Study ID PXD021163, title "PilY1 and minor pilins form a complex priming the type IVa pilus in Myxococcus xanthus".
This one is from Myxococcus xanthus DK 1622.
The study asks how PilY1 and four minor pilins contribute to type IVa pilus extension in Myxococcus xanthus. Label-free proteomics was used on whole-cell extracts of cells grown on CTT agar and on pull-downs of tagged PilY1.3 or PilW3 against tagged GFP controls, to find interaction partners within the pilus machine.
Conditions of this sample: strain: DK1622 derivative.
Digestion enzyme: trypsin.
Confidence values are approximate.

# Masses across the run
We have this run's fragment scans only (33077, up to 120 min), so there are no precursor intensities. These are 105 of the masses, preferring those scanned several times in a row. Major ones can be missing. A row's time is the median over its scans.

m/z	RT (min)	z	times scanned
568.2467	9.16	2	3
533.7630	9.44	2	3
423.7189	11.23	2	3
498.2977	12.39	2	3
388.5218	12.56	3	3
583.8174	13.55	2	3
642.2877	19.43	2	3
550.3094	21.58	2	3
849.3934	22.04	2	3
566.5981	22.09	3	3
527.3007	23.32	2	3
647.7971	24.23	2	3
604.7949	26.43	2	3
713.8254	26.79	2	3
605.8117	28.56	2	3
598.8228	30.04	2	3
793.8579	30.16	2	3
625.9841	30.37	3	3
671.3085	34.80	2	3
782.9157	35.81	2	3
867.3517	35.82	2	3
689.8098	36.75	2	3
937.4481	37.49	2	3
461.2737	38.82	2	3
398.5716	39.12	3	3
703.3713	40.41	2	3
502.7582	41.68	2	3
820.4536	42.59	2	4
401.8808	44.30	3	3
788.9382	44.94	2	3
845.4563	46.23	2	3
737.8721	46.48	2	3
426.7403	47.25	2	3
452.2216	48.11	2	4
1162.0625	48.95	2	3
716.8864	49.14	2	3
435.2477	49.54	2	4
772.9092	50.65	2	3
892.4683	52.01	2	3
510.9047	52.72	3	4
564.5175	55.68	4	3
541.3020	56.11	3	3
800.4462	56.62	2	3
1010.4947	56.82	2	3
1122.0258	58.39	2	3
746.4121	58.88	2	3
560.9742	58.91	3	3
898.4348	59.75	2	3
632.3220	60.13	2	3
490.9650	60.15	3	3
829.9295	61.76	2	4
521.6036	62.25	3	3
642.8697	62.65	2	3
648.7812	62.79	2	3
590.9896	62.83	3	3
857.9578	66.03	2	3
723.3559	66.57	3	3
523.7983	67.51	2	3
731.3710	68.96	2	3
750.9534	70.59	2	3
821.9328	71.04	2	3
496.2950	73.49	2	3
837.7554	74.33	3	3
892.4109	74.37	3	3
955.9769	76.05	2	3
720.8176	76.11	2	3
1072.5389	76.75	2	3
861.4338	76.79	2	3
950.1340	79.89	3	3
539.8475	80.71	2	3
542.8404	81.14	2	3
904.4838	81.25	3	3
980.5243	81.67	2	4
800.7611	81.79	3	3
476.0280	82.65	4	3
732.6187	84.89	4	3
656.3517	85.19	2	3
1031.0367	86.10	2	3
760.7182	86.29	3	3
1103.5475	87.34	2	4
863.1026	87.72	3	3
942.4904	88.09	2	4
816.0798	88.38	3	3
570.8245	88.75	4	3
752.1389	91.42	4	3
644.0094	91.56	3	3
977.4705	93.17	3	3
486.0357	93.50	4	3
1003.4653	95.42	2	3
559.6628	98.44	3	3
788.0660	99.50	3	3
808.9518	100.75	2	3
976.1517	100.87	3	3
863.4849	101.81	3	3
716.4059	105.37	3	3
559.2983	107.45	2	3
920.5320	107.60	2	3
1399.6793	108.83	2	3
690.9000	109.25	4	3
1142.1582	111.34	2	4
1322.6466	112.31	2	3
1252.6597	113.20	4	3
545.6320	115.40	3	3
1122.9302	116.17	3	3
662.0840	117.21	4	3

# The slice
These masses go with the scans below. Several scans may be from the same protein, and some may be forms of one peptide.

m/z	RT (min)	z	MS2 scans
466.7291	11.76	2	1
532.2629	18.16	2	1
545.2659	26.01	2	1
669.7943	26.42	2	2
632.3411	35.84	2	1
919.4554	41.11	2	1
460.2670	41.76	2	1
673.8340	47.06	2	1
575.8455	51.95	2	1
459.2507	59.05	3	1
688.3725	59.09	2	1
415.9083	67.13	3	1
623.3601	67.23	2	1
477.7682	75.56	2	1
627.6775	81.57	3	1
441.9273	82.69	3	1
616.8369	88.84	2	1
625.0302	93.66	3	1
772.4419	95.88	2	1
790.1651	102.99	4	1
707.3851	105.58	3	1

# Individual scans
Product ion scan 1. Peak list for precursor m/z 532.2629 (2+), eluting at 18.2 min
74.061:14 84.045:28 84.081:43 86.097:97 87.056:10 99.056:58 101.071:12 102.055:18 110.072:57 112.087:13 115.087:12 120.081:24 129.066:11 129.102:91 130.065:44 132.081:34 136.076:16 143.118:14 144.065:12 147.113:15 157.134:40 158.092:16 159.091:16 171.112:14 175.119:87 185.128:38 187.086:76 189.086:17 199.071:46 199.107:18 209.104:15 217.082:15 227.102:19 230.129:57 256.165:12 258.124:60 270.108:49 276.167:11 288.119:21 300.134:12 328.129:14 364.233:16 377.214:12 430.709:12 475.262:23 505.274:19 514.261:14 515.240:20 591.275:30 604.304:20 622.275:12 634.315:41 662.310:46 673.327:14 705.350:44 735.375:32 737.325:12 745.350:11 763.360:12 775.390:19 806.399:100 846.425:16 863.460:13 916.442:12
Candidates, best first:
1. AWTTEQATR | 99%
Protein: Peptidase, M28 (Aminopeptidase S) family (MXAN_2631, Q1D923)
Ions assigned: 74.061 imm. T, 84.045 imm. E-H2O, 101.071 imm. Q, 102.055 imm. E, 112.087 imm. R-NH3, 158.092 y1-NH3, 159.091 imm. W, 175.119 y1, 230.129 a2, 258.124 b2, 276.167 y2, 475.262 y4, 604.304 y5, 705.350 y6, 806.399 y7
Apparently also in the isolation window: DTALATEADR (2+, m/z 531.76): 217.082 b2, 288.119 b3, 591.275 y5, 662.310 y6, 775.390 y7, 846.425 y8

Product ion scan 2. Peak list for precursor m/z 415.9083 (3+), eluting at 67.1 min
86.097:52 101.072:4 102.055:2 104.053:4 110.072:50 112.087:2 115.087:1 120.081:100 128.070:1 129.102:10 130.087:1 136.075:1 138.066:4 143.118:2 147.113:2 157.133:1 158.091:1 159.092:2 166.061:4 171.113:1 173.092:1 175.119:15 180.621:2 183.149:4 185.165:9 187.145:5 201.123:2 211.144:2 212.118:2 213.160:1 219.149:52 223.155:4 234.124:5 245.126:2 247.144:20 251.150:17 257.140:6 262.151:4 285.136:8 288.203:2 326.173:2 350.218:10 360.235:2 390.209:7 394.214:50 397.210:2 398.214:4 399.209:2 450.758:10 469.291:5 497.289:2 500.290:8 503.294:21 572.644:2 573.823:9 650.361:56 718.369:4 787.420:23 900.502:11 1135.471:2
Candidates, best first:
1. VFVLHFIQSR | 99%
Protein: Radical SAM core domain-containing protein (MXAN_6263, Q1CYY1)
Ions assigned: 86.097 imm. L/I, 101.072 imm. Q, 110.072 imm. H, 112.087 imm. R-NH3, 120.081 imm. F, 158.091 y1-NH3, 175.119 y1, 185.165 internal VL-CO, 213.160 internal VL, 219.149 a2, 223.155 internal LH-CO, 245.126 y2-NH3, 247.144 b2, 251.150 internal LH, 257.140 internal HF-CO, 262.151 y2, 285.136 internal HF, 350.218 internal VLH, 390.209 y3, 394.214 y6++, 450.758 y7++, 497.289 internal FVLH, 500.290 y8++, 503.294 y4, 573.823 y9++, 650.361 y5, 787.420 y6, 900.502 y7

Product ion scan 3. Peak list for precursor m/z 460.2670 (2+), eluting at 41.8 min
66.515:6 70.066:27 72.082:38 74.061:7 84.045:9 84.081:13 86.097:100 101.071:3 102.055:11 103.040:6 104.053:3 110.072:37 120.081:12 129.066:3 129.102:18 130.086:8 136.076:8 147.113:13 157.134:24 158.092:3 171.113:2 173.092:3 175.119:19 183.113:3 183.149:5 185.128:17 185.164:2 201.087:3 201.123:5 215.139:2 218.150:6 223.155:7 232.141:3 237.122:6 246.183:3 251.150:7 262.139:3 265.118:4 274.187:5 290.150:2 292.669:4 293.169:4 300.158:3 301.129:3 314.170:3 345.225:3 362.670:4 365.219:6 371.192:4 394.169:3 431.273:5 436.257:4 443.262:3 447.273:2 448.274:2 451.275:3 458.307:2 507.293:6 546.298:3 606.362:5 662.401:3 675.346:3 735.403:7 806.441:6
Candidates, best first:
1. LAEVAAFAK | 99%
Protein: Response regulator (MXAN_4438, Q1D414)
Ions assigned: 72.082 imm. V, 84.045 imm. E-H2O, 84.081 imm. K-NH3, 86.097 imm. L/I, 102.055 imm. E, 120.081 imm. F, 129.102 y1-H2O, 130.086 y1-NH3, 147.113 y1, 157.134 a2, 171.113 internal VA, 173.092 internal AE-CO, 185.128 b2, 201.087 internal AE, 201.123 y2-NH3, 218.150 y2, 290.150 internal AAF, 300.158 internal AEV, 314.170 b3, 365.219 y3, 371.192 internal AEVA, 436.257 y4, 507.293 y5, 606.362 y6, 735.403 y7, 806.441 y8

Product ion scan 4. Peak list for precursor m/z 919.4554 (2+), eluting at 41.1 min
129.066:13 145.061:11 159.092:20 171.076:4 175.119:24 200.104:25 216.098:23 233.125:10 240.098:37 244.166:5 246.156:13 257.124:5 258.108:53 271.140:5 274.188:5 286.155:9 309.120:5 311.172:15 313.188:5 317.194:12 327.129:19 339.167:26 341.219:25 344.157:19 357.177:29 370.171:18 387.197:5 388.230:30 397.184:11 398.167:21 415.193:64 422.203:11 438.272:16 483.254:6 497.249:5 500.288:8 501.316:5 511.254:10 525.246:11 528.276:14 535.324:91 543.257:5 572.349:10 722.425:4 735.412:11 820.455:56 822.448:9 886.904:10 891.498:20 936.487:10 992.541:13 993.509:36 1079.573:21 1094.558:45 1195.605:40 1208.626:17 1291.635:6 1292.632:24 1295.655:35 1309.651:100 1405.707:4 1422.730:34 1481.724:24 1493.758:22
Candidates, best first:
1. EQVWSESTAPSTPPPPK | 99%
Protein: Response regulator (MXAN_4438, Q1D414)
Ions assigned: 159.092 imm. W, 240.098 b2-H2O, 244.166 y2, 258.108 b2, 339.167 b3-H2O, 341.219 y3, 357.177 b3, 438.272 y4, 525.246 b4-H2O, 535.324 y5, 543.257 b4, 820.455 y8, 891.498 y9, 992.541 y10, 1079.573 y11, 1208.626 y12, 1295.655 y13, 1481.724 y14

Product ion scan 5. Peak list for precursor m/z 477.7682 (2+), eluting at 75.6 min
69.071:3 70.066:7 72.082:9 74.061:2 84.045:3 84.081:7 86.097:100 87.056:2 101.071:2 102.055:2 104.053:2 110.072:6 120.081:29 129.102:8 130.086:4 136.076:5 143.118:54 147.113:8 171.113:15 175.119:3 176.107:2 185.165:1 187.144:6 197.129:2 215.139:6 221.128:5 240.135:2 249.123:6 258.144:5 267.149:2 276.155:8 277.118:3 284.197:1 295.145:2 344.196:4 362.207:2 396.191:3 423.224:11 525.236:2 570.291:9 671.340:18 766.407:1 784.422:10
Candidates, best first:
1. GLITFFEK | 99%
Protein: Peptidase, M48 (Ste24 endopeptidase) family (MXAN_5933, Q1CZV3)
Ions assigned: 74.061 imm. T, 84.045 imm. E-H2O, 84.081 imm. K-NH3, 86.097 imm. L/I, 102.055 imm. E, 120.081 imm. F, 129.102 y1-H2O, 130.086 y1-NH3, 143.118 a2, 147.113 y1, 171.113 b2, 187.144 internal IT-CO, 197.129 internal IT-H2O, 215.139 internal IT, 221.128 internal TF-CO, 249.123 internal TF, 258.144 y2-H2O, 267.149 internal FF-CO, 276.155 y2, 277.118 internal FE, 284.197 b3, 295.145 internal FF, 344.196 internal ITF-H2O, 362.207 internal ITF, 396.191 internal TFF, 423.224 y3, 525.236 internal TFFE, 570.291 y4, 671.340 y5, 766.407 y6-H2O, 784.422 y6

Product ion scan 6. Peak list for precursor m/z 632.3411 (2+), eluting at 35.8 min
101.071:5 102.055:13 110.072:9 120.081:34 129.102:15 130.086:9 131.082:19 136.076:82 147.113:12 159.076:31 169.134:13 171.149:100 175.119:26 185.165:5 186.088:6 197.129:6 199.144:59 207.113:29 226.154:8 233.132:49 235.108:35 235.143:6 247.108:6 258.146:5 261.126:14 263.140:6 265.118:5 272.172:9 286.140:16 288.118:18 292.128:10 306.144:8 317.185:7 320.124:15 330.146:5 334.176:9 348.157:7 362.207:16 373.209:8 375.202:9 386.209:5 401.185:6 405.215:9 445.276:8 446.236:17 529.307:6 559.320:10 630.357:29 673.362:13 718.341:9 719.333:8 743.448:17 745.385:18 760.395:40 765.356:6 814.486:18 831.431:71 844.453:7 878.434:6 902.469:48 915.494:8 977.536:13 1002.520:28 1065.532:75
Candidates, best first:
1. VVYAASNLAAER | 99%
Protein: Response regulator (MXAN_4438, Q1D414)
Ions assigned: 102.055 imm. E, 131.082 internal AS-CO, 136.076 imm. Y, 159.076 internal AS, 171.149 a2, 175.119 y1, 199.144 b2, 207.113 internal YA-CO, 235.108 internal YA, 235.143 internal VY-CO, 263.140 internal VY, 306.144 internal YAA, 334.176 internal VYA, 362.207 b3, 375.202 y3, 405.215 internal VYAA, 446.236 y4, 559.320 y5, 673.362 y6, 760.395 y7, 831.431 y8, 902.469 y9, 1065.532 y10

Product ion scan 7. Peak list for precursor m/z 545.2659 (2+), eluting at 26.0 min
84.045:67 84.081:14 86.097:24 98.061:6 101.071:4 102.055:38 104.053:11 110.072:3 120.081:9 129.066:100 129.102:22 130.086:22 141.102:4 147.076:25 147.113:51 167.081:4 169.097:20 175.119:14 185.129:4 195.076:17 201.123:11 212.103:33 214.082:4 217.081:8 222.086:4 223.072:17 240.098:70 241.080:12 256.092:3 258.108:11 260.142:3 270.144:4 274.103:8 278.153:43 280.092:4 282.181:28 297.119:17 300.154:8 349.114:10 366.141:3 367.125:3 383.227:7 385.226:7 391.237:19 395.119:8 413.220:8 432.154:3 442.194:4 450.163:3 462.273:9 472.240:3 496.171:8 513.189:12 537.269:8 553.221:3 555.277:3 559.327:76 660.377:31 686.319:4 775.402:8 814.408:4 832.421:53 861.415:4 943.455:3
Candidates, best first:
1. EQGDTPALMK | 99%
Protein: Peptidase, M48 (Ste24 endopeptidase) family (MXAN_5933, Q1CZV3)
Ions assigned: 84.045 imm. E-H2O, 84.081 imm. K-NH3, 86.097 imm. L/I, 101.071 imm. Q, 102.055 a1, 104.053 imm. M, 129.102 y1-H2O, 130.086 y1-NH3, 141.102 internal PA-CO, 147.113 y1, 169.097 internal PA, 185.129 internal AL, 217.081 internal DT, 240.098 b2-H2O, 241.080 b2-NH3, 256.092 internal GDT-H2O, 258.108 b2, 260.142 y2-H2O, 270.144 internal TPA, 274.103 internal GDT, 278.153 y2, 282.181 internal PAL, 297.119 b3-H2O, 383.227 internal TPAL, 391.237 y3, 413.220 internal PALM, 462.273 y4, 513.189 b5-H2O, 559.327 y5, 660.377 y6, 775.402 y7, 814.408 y8-H2O, 832.421 y8, 943.455 y9-NH3

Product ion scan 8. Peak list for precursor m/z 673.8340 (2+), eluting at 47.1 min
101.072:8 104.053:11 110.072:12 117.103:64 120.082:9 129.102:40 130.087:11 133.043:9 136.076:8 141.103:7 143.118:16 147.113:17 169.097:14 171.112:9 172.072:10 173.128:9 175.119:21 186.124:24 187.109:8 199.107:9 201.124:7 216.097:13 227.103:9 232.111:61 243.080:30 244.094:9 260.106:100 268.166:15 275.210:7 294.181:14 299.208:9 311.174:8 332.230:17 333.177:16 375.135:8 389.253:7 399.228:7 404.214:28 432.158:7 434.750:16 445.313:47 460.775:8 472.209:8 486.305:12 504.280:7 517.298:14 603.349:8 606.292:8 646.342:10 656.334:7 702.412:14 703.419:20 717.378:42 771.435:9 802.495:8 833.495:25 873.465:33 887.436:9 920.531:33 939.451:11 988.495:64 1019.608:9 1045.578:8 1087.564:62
Candidates, best first:
1. VC[Carbamidomethyl]VDGVAEIAGEK | 99%
Protein: Radical SAM core domain-containing protein (MXAN_6263, Q1CYY1)
Ions assigned: 129.102 y1-H2O, 130.087 y1-NH3, 133.043 imm. C(cam), 147.113 y1, 232.111 a2, 260.106 b2, 333.177 y3, 375.135 internal C[Carbamidomethyl]VD, 404.214 y4, 432.158 internal C[Carbamidomethyl]VDG, 517.298 y5, 646.342 y6, 717.378 y7, 873.465 y9, 988.495 y10, 1087.564 y11

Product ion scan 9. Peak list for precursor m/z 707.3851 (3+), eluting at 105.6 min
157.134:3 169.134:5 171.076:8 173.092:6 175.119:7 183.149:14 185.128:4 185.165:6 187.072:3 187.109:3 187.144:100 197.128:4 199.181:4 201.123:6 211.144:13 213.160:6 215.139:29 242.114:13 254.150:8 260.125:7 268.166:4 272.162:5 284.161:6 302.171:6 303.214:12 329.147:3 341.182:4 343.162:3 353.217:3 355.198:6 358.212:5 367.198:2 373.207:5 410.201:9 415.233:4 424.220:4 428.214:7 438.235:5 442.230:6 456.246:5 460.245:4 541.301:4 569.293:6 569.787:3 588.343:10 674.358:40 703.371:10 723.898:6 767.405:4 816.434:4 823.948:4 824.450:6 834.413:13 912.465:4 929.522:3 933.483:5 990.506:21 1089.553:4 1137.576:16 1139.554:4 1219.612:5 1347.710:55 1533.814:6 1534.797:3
Candidates, best first:
1. TLSTALSVPLFGVMDAVDRK | 95%
Protein: HAD-superfamily subfamily IB hydrolase, TIGR01490 (MXAN_1530, Q1DC41)
Ions assigned: 157.134 internal AL-CO, 173.092 internal TA, 183.149 internal PL-CO, 185.128 internal AL, 187.072 internal DA, 187.109 internal SV, 187.144 a2, 197.128 b2-H2O, 201.123 internal LS, 211.144 internal PL, 215.139 b2, 242.114 internal STA-H2O, 254.150 internal ALS-H2O, 260.125 internal STA, 272.162 internal ALS, 284.161 b3-H2O, 302.171 b3, 303.214 y2, 358.212 internal PLF, 373.207 internal LSTA, 415.233 internal PLFG, 456.246 b5-H2O, 569.293 y10++, 588.343 y5, 674.358 y12++, 703.371 y6, 723.898 y13++, 767.405 y14++, 823.948 y15++, 824.450 y15++ isotope, 834.413 y7, 933.483 y8, 990.506 y9, 1137.576 y10, 1347.710 y12, 1533.814 y14

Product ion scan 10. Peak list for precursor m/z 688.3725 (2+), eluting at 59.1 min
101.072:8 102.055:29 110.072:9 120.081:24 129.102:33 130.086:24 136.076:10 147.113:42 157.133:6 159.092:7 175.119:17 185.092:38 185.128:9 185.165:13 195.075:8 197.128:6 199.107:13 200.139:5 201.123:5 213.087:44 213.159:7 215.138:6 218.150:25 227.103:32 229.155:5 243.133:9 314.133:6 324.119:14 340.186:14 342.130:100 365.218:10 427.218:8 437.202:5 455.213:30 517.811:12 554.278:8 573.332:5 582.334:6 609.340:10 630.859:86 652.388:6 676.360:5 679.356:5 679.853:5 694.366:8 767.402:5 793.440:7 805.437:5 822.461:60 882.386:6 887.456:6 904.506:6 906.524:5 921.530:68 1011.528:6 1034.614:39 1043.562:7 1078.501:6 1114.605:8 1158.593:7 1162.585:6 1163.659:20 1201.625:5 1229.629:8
Candidates, best first:
1. DPELVGRPFFAK | 99%
Protein: Radical SAM core domain-containing protein (MXAN_6263, Q1CYY1)
Ions assigned: 102.055 imm. E, 120.081 imm. F, 129.102 y1-H2O, 130.086 y1-NH3, 147.113 y1, 185.092 a2, 185.165 internal LV-CO, 195.075 b2-H2O, 199.107 internal PE-CO, 200.139 y2-H2O, 201.123 y2-NH3, 213.087 b2, 213.159 internal LV, 215.138 internal EL-CO, 218.150 y2, 227.103 internal PE, 243.133 internal EL, 314.133 a3, 324.119 b3-H2O, 340.186 internal PEL, 342.130 b3, 365.218 y3, 427.218 a4, 437.202 b4-H2O, 455.213 b4, 517.811 y9++, 554.278 b5, 573.332 y10-H2O++, 582.334 y10++, 609.340 y5, 630.859 y11++, 679.853 p-NH3++, 767.402 b7, 805.437 y7-NH3, 822.461 y7, 904.506 y8-NH3, 921.530 y8, 1011.528 b9, 1034.614 y9, 1158.593 b10, 1163.659 y10, 1229.629 b11

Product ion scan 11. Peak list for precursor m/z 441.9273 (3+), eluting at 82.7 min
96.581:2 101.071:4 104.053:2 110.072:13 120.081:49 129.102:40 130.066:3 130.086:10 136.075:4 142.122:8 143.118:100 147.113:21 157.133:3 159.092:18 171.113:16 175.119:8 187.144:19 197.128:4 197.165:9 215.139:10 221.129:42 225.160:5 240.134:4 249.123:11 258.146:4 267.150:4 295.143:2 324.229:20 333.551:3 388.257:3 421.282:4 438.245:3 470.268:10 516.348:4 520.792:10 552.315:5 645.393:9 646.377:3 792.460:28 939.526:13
Against scan 5, the neutral mass is about 369.24 Da heavier. Shared peaks include that scan's b2 and y1. Shifted by that mass: scan 5's y2 to 645.393 (y5 here), y3 to 792.460 (y6 here), y4 to 939.526 (y7 here).
Candidates, best first:
1. GLITFFEKLQK | 99%
Protein: Peptidase, M48 (Ste24 endopeptidase) family (MXAN_5933, Q1CZV3)
Ions assigned: 101.071 imm. Q, 120.081 imm. F, 129.102 y1-H2O, 130.086 y1-NH3, 143.118 a2, 147.113 y1, 171.113 b2, 187.144 internal IT-CO, 197.128 internal IT-H2O, 215.139 internal IT, 221.129 internal TF-CO, 249.123 internal TF, 258.146 y2-NH3, 267.150 internal FF-CO, 295.143 internal FF, 388.257 y3, 470.268 y7++, 516.348 y4, 520.792 y8++, 645.393 y5, 792.460 y6, 939.526 y7

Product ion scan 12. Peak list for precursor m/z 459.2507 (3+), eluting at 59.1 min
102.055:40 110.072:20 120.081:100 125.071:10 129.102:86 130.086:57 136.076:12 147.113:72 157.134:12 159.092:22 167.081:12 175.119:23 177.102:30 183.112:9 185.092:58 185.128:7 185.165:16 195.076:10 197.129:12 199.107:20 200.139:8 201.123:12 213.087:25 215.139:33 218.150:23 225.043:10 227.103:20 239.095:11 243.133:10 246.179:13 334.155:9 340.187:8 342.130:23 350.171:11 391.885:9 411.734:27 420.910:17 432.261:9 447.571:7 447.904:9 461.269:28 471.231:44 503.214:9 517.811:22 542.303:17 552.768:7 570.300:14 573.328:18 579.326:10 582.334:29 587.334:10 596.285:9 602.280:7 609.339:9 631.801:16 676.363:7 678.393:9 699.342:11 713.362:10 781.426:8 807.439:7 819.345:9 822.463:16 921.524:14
The same neutral mass as scan 10, at another charge and at about the same time. Recurring here: scan 10's b3, y1, y2, y5, y7, y8, y9++ and y10++.
Candidates, best first:
1. DPELVGRPFFAK | 99%
Protein: Radical SAM core domain-containing protein (MXAN_6263, Q1CYY1)
Ions assigned: 102.055 imm. E, 120.081 imm. F, 129.102 y1-H2O, 130.086 y1-NH3, 147.113 y1, 183.112 y3++, 185.092 a2, 195.076 b2-H2O, 199.107 internal PE-CO, 200.139 y2-H2O, 201.123 y2-NH3, 213.087 b2, 215.139 internal EL-CO, 218.150 y2, 227.103 internal PE, 243.133 internal EL, 340.187 internal PEL, 342.130 b3, 411.734 y7++, 420.910 y11+++, 461.269 y8++, 517.811 y9++, 573.328 y10-H2O++, 582.334 y10++, 609.339 y5, 822.463 y7, 921.524 y8

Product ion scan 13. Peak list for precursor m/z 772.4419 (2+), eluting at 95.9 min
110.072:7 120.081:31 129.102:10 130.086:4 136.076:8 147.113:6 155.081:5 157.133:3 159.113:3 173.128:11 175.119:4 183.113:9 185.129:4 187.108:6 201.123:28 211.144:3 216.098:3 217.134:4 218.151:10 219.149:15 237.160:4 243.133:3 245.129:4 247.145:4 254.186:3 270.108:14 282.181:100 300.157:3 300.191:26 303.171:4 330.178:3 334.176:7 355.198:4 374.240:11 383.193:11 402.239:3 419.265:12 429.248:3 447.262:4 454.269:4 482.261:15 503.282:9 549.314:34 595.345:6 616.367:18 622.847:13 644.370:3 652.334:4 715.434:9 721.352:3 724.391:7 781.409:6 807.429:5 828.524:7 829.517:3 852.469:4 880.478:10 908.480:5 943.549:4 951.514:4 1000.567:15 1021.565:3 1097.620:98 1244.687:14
Candidates, best first:
1. LSVFPGDLVLEGVAK | 99%
Protein: Response regulator (MXAN_4438, Q1D414)
Ions assigned: 120.081 imm. F, 129.102 y1-H2O, 130.086 y1-NH3, 147.113 y1, 155.081 internal PG, 159.113 internal SV-CO, 173.128 a2, 183.113 b2-H2O, 187.108 internal SV, 201.123 b2, 217.134 internal FP-CO, 218.151 y2, 219.149 internal VF-CO, 243.133 internal LE, 245.129 internal FP, 247.145 internal VF, 270.108 internal PGD, 282.181 b3-H2O, 300.157 internal LEG, 300.191 b3, 334.176 internal SVF, 374.240 y4, 383.193 internal PGDL, 419.265 a4, 429.248 b4-H2O, 447.262 b4, 482.261 internal PGDLV, 503.282 y5, 549.314 y11++, 595.345 internal PGDLVL, 616.367 y6, 622.847 y12++, 715.434 y7, 828.524 y8, 943.549 y9, 1000.567 y10, 1097.620 y11, 1244.687 y12

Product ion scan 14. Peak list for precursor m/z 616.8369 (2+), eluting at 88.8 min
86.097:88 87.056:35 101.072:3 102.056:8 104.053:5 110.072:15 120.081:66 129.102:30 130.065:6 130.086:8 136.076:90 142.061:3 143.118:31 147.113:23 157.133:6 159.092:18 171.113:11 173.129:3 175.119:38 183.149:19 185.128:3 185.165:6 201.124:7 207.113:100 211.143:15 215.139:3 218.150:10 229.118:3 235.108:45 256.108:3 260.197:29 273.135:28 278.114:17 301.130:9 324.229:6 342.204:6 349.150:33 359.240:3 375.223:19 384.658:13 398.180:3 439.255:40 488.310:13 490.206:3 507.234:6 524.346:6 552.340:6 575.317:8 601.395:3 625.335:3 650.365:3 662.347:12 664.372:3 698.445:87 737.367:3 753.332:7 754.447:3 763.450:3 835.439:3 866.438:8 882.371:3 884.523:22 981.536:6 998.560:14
Candidates, best first:
1. AYNWPILDLK | 99%
Protein: HAD-superfamily subfamily IB hydrolase, TIGR01490 (MXAN_1530, Q1DC41)
Ions assigned: 86.097 imm. L/I, 87.056 imm. N, 129.102 y1-H2O, 130.086 y1-NH3, 136.076 imm. Y, 147.113 y1, 159.092 imm. W, 183.149 internal PI-CO, 201.124 internal LD-CO, 207.113 a2, 211.143 internal PI, 229.118 internal LD, 235.108 b2, 260.197 y2, 273.135 internal NW-CO, 278.114 internal YN, 301.130 internal NW, 324.229 internal PIL, 342.204 internal ILD, 349.150 b3, 375.223 y3, 398.180 internal NWP, 439.255 internal PILD, 488.310 y4, 552.340 internal PILDL, 601.395 y5, 698.445 y6, 884.523 y7, 981.536 y8-NH3, 998.560 y8

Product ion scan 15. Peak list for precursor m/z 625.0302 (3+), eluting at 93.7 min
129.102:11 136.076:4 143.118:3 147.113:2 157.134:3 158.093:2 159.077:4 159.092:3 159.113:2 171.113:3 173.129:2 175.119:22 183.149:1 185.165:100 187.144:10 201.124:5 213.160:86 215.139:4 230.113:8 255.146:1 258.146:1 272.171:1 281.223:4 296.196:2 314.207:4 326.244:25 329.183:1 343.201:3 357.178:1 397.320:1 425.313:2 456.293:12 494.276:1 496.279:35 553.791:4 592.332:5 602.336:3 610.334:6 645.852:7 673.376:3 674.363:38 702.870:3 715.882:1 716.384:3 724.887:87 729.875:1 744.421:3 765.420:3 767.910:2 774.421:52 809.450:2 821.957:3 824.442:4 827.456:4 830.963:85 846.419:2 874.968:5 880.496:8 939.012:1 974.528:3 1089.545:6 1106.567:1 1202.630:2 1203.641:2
Candidates, best first:
1. IVLVTGALDFTMRPLAR | 99%
Protein: HAD-superfamily subfamily IB hydrolase, TIGR01490 (MXAN_1530, Q1DC41)
Ions assigned: 158.093 y1-NH3, 159.077 internal TG, 173.129 internal VT-CO, 175.119 y1, 185.165 a2, 201.124 internal VT, 213.160 b2, 230.113 internal TGA, 258.146 internal VTG, 296.196 internal LVT-H2O, 314.207 internal LVT, 326.244 b3, 329.183 internal VTGA, 357.178 internal GALD, 397.320 a4, 425.313 b4, 456.293 y4, 496.279 y8++, 553.791 y9++, 610.334 y10++, 645.852 y11++, 674.363 y12++, 715.882 y13-H2O++, 724.887 y13++, 765.420 y14-H2O++, 774.421 y14++, 821.957 y15-H2O++, 827.456 y7-NH3, 830.963 y15++, 880.496 y16++, 974.528 y8-NH3, 1089.545 y9-NH3, 1106.567 y9, 1202.630 y10-NH3, 1203.641 y10-NH3 isotope

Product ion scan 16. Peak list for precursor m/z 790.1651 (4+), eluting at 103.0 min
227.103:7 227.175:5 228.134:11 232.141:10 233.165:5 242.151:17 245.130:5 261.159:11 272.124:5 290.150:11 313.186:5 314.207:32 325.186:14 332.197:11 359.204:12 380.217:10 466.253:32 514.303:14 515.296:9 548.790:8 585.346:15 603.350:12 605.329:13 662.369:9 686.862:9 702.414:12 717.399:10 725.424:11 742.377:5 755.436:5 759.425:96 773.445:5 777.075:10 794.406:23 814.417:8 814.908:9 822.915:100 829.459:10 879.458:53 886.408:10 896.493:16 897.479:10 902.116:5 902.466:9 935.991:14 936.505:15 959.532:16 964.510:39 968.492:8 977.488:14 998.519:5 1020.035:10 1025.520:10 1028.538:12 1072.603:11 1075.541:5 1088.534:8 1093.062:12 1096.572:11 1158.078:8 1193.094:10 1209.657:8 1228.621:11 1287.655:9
Candidates, best first:
1. SILFAAVAAEEQGLLGSQYLAEHPPVPHGR | 99%
Protein: Peptidase, M28 (Aminopeptidase S) family (MXAN_2631, Q1D923)
Ions assigned: 227.175 internal IL, 232.141 y2, 233.165 internal LF-CO, 242.151 internal AAV, 261.159 internal LF, 272.124 internal AAE, 290.150 internal FAA, 313.186 internal AAVA, 314.207 b3, 332.197 internal LFA, 380.217 y7++, 466.253 y4, 514.303 b5-H2O, 548.790 y10++, 585.346 b6-H2O, 603.350 b6, 605.329 y11++, 662.369 y6, 686.862 y12++, 702.414 b7, 742.377 y13-NH3++, 759.425 y7, 794.406 y14++, 822.915 y15++, 879.458 y16++, 896.493 y8, 935.991 y17++, 964.510 y18++, 1020.035 y19-NH3++, 1025.520 y9, 1028.538 y19++, 1093.062 y20++, 1096.572 y10, 1193.094 y22++, 1209.657 y11, 1228.621 y23++, 1287.655 b13

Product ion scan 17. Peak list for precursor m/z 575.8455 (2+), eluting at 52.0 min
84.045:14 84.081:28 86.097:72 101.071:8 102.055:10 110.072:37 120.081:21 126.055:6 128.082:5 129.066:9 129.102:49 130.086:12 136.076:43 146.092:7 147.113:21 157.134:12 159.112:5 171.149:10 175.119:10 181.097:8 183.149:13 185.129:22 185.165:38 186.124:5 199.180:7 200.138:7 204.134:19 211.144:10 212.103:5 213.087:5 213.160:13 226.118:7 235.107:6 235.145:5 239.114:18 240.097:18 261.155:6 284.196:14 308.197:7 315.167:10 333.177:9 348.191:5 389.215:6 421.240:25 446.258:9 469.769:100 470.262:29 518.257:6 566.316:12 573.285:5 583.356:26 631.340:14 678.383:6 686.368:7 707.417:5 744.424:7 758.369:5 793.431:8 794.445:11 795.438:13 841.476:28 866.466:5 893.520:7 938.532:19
Candidates, best first:
1. VIPPIIEGANK | 99%
Protein: HAD-superfamily subfamily IB hydrolase, TIGR01490 (MXAN_1530, Q1DC41)
Ions assigned: 84.045 imm. E-H2O, 84.081 imm. K-NH3, 86.097 imm. L/I, 102.055 imm. E, 129.102 y1-H2O, 130.086 y1-NH3, 147.113 y1, 185.165 a2, 213.160 b2, 261.155 y2, 308.197 internal IPP, 315.167 y3-NH3, 389.215 y4, 421.240 y8++, 469.769 y9++, 518.257 y5, 631.340 y6, 744.424 y7, 841.476 y8, 938.532 y9

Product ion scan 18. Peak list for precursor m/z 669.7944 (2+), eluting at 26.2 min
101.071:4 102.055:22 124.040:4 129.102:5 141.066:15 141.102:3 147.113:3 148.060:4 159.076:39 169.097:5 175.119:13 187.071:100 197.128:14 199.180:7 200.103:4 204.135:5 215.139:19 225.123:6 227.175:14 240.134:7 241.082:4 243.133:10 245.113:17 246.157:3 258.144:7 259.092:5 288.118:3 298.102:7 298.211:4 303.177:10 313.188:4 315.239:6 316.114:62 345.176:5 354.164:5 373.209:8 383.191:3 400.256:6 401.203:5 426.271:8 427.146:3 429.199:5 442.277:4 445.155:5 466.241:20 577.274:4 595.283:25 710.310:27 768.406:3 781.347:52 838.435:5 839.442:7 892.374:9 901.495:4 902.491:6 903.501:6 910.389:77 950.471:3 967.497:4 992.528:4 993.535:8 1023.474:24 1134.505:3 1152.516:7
Candidates, best first:
1. GEEIEADEYGAR | 99%
Protein: Peptidase, M48 (Ste24 endopeptidase) family (MXAN_5933, Q1CZV3)
Ions assigned: 102.055 imm. E, 159.076 a2, 175.119 y1, 187.071 b2, 215.139 internal EI-CO, 225.123 internal EI-H2O, 241.082 internal EE-H2O, 243.133 internal EI, 246.157 y2, 259.092 internal EE, 288.118 a3, 298.102 b3-H2O, 303.177 y3, 316.114 b3, 401.203 a4, 429.199 b4, 445.155 internal EADE, 466.241 y4, 577.274 y5-H2O, 595.283 y5, 710.310 y6, 781.347 y7, 892.374 y8-H2O, 910.389 y8, 1023.474 y9, 1134.505 y10-H2O, 1152.516 y10

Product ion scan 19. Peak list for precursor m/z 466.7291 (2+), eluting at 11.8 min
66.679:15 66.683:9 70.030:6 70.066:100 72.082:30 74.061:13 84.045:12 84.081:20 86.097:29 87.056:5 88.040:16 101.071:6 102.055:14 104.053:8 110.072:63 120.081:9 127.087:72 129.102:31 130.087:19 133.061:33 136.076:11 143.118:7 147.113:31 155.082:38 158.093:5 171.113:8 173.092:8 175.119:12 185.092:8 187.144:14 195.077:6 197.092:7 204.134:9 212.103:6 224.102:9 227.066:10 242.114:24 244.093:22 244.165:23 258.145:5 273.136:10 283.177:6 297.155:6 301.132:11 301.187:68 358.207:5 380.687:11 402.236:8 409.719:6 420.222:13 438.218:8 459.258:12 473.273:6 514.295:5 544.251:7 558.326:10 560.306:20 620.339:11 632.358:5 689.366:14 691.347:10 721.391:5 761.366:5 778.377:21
Candidates, best first:
1. GPSMSATPGK | 99%
Protein: Radical SAM core domain-containing protein (MXAN_6263, Q1CYY1)
Ions assigned: 70.066 imm. P, 74.061 imm. T, 84.081 imm. K-NH3, 104.053 imm. M, 127.087 a2, 129.102 y1-H2O, 130.087 y1-NH3, 147.113 y1, 155.082 b2, 173.092 internal AT, 185.092 internal PS, 204.134 y2, 224.102 b3-H2O, 242.114 b3, 283.177 y3-H2O, 301.187 y3, 380.687 y8-H2O++, 402.236 y4, 438.218 y9++, 473.273 y5, 560.306 y6, 691.347 y7, 778.377 y8

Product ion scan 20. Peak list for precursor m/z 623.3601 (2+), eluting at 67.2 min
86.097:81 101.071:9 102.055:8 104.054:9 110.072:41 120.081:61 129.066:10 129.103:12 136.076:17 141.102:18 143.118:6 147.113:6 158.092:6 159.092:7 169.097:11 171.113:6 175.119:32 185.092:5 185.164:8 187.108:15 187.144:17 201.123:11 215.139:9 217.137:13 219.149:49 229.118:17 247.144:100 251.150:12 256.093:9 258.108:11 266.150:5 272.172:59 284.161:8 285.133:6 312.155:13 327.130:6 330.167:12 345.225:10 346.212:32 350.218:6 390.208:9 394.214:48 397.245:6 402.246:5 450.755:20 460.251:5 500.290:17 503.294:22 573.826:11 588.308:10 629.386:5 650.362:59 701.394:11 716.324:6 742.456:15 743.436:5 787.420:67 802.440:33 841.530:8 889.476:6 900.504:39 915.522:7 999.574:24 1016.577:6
The same neutral mass as scan 2, at another charge and at about the same time. The peaks in common include scan 2's y4, y5, y6, y6++, y7, y7++, y8++ and y9++.
Candidates, best first:
1. VFVLHFIQSR | 99%
Protein: Radical SAM core domain-containing protein (MXAN_6263, Q1CYY1)
Ions assigned: 86.097 imm. L/I, 101.071 imm. Q, 110.072 imm. H, 120.081 imm. F, 158.092 y1-NH3, 175.119 y1, 219.149 a2, 247.144 b2, 251.150 internal LH, 285.133 internal HF, 346.212 b3, 350.218 internal VLH, 390.208 y3, 394.214 y6++, 450.755 y7++, 500.290 y8++, 503.294 y4, 573.826 y9++, 650.362 y5, 787.420 y6, 900.504 y7, 999.574 y8

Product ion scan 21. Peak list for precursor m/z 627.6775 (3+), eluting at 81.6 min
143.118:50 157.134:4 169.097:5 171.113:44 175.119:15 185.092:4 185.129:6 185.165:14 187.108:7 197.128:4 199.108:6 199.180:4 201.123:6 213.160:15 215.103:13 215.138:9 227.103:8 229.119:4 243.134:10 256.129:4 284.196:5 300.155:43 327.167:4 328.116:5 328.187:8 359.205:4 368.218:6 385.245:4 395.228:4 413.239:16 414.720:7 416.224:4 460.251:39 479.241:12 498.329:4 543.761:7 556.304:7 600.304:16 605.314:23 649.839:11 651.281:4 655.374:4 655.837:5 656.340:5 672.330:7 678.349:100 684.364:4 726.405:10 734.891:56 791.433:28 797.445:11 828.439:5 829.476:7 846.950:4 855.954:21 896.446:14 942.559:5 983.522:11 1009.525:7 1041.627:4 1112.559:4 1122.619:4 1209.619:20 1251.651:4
Candidates, best first:
1. GLELLGVLEERPDTPSR | 90%
Protein: Response regulator (MXAN_4438, Q1D414)
Ions assigned: 143.118 a2, 171.113 b2, 175.119 y1, 185.092 internal PS, 185.165 internal VL-CO, 199.108 internal TP, 213.160 internal VL, 215.138 internal LE-CO, 243.134 internal LE, 284.196 internal LLG, 300.155 b3, 359.205 y3, 385.245 a4, 395.228 b4-H2O, 413.239 b4, 414.720 y7++, 460.251 y4, 479.241 y8++, 543.761 y9++, 600.304 y10++, 649.839 y11++, 672.330 y6, 678.349 y12++, 734.891 y13++, 791.433 y14++, 828.439 y7, 846.950 y15-H2O++, 855.954 y15++
Apparently also in the isolation window: VDLAATTPEWAAVHMLR (3+, m/z 627.66): 215.103 b2, 328.187 b3, 556.304 y4, 655.374 y5, 726.405 y6, 797.445 y7, 983.522 y8, 1209.619 y10

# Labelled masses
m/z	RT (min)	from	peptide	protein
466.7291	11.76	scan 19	GPSMSATPGK	Radical SAM core domain-containing protein (Q1CYY1)
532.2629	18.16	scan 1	AWTTEQATR	Peptidase, M28 (Aminopeptidase S) family (Q1D923)
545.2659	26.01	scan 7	EQGDTPALMK	Peptidase, M48 (Ste24 endopeptidase) family (Q1CZV3)
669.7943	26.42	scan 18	GEEIEADEYGAR	Peptidase, M48 (Ste24 endopeptidase) family (Q1CZV3)
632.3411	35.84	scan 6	VVYAASNLAAER	Response regulator (Q1D414)
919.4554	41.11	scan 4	EQVWSESTAPSTPPPPK	Response regulator (Q1D414)
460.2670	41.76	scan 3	LAEVAAFAK	Response regulator (Q1D414)
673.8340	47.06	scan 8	VC[Carbamidomethyl]VDGVAEIAGEK	Radical SAM core domain-containing protein (Q1CYY1)
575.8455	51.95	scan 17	VIPPIIEGANK	HAD-superfamily subfamily IB hydrolase, TIGR01490 (Q1DC41)
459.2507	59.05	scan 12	DPELVGRPFFAK	Radical SAM core domain-containing protein (Q1CYY1)
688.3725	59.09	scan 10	DPELVGRPFFAK	Radical SAM core domain-containing protein (Q1CYY1)
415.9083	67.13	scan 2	VFVLHFIQSR	Radical SAM core domain-containing protein (Q1CYY1)
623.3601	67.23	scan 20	VFVLHFIQSR	Radical SAM core domain-containing protein (Q1CYY1)
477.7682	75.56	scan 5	GLITFFEK	Peptidase, M48 (Ste24 endopeptidase) family (Q1CZV3)
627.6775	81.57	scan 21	GLELLGVLEERPDTPSR	Response regulator (Q1D414)
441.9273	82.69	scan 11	GLITFFEKLQK	Peptidase, M48 (Ste24 endopeptidase) family (Q1CZV3)
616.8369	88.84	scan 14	AYNWPILDLK	HAD-superfamily subfamily IB hydrolase, TIGR01490 (Q1DC41)
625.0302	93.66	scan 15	IVLVTGALDFTMRPLAR	HAD-superfamily subfamily IB hydrolase, TIGR01490 (Q1DC41)
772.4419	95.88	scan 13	LSVFPGDLVLEGVAK	Response regulator (Q1D414)
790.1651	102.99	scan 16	SILFAAVAAEEQGLLGSQYLAEHPPVPHGR	Peptidase, M28 (Aminopeptidase S) family (Q1D923)
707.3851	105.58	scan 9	TLSTALSVPLFGVMDAVDRK	HAD-superfamily subfamily IB hydrolase, TIGR01490 (Q1DC41)

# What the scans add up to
- Scans 1 and 16: 2 peptides of Peptidase, M28 (Aminopeptidase S) family (MXAN_2631, Q1D923). These scans cover residues 260-268 and 384-413 of its 575 residues.
- Scans 2, 8, 10, 12, 19 and 20: 4 peptides of Radical SAM core domain-containing protein (MXAN_6263, Q1CYY1). These scans cover residues 371-415 of its 442 residues.
- Scans 3, 4, 6, 13 and 21: 5 peptides of Response regulator (MXAN_4438, Q1D414). These scans cover residues 189-205, 256-267, 283-291, 350-364 and 433-449 of its 457 residues.
- Scans 5, 7, 11 and 18: 4 peptides of Peptidase, M48 (Ste24 endopeptidase) family (MXAN_5933, Q1CZV3). These scans cover residues 188-199 and 210-230 of its 274 residues.
- Scans 9, 14, 15 and 17: 4 peptides of HAD-superfamily subfamily IB hydrolase, TIGR01490 (MXAN_1530, Q1DC41). These scans cover residues 40-59, 111-127, 150-160 and 212-221 of its 221 residues.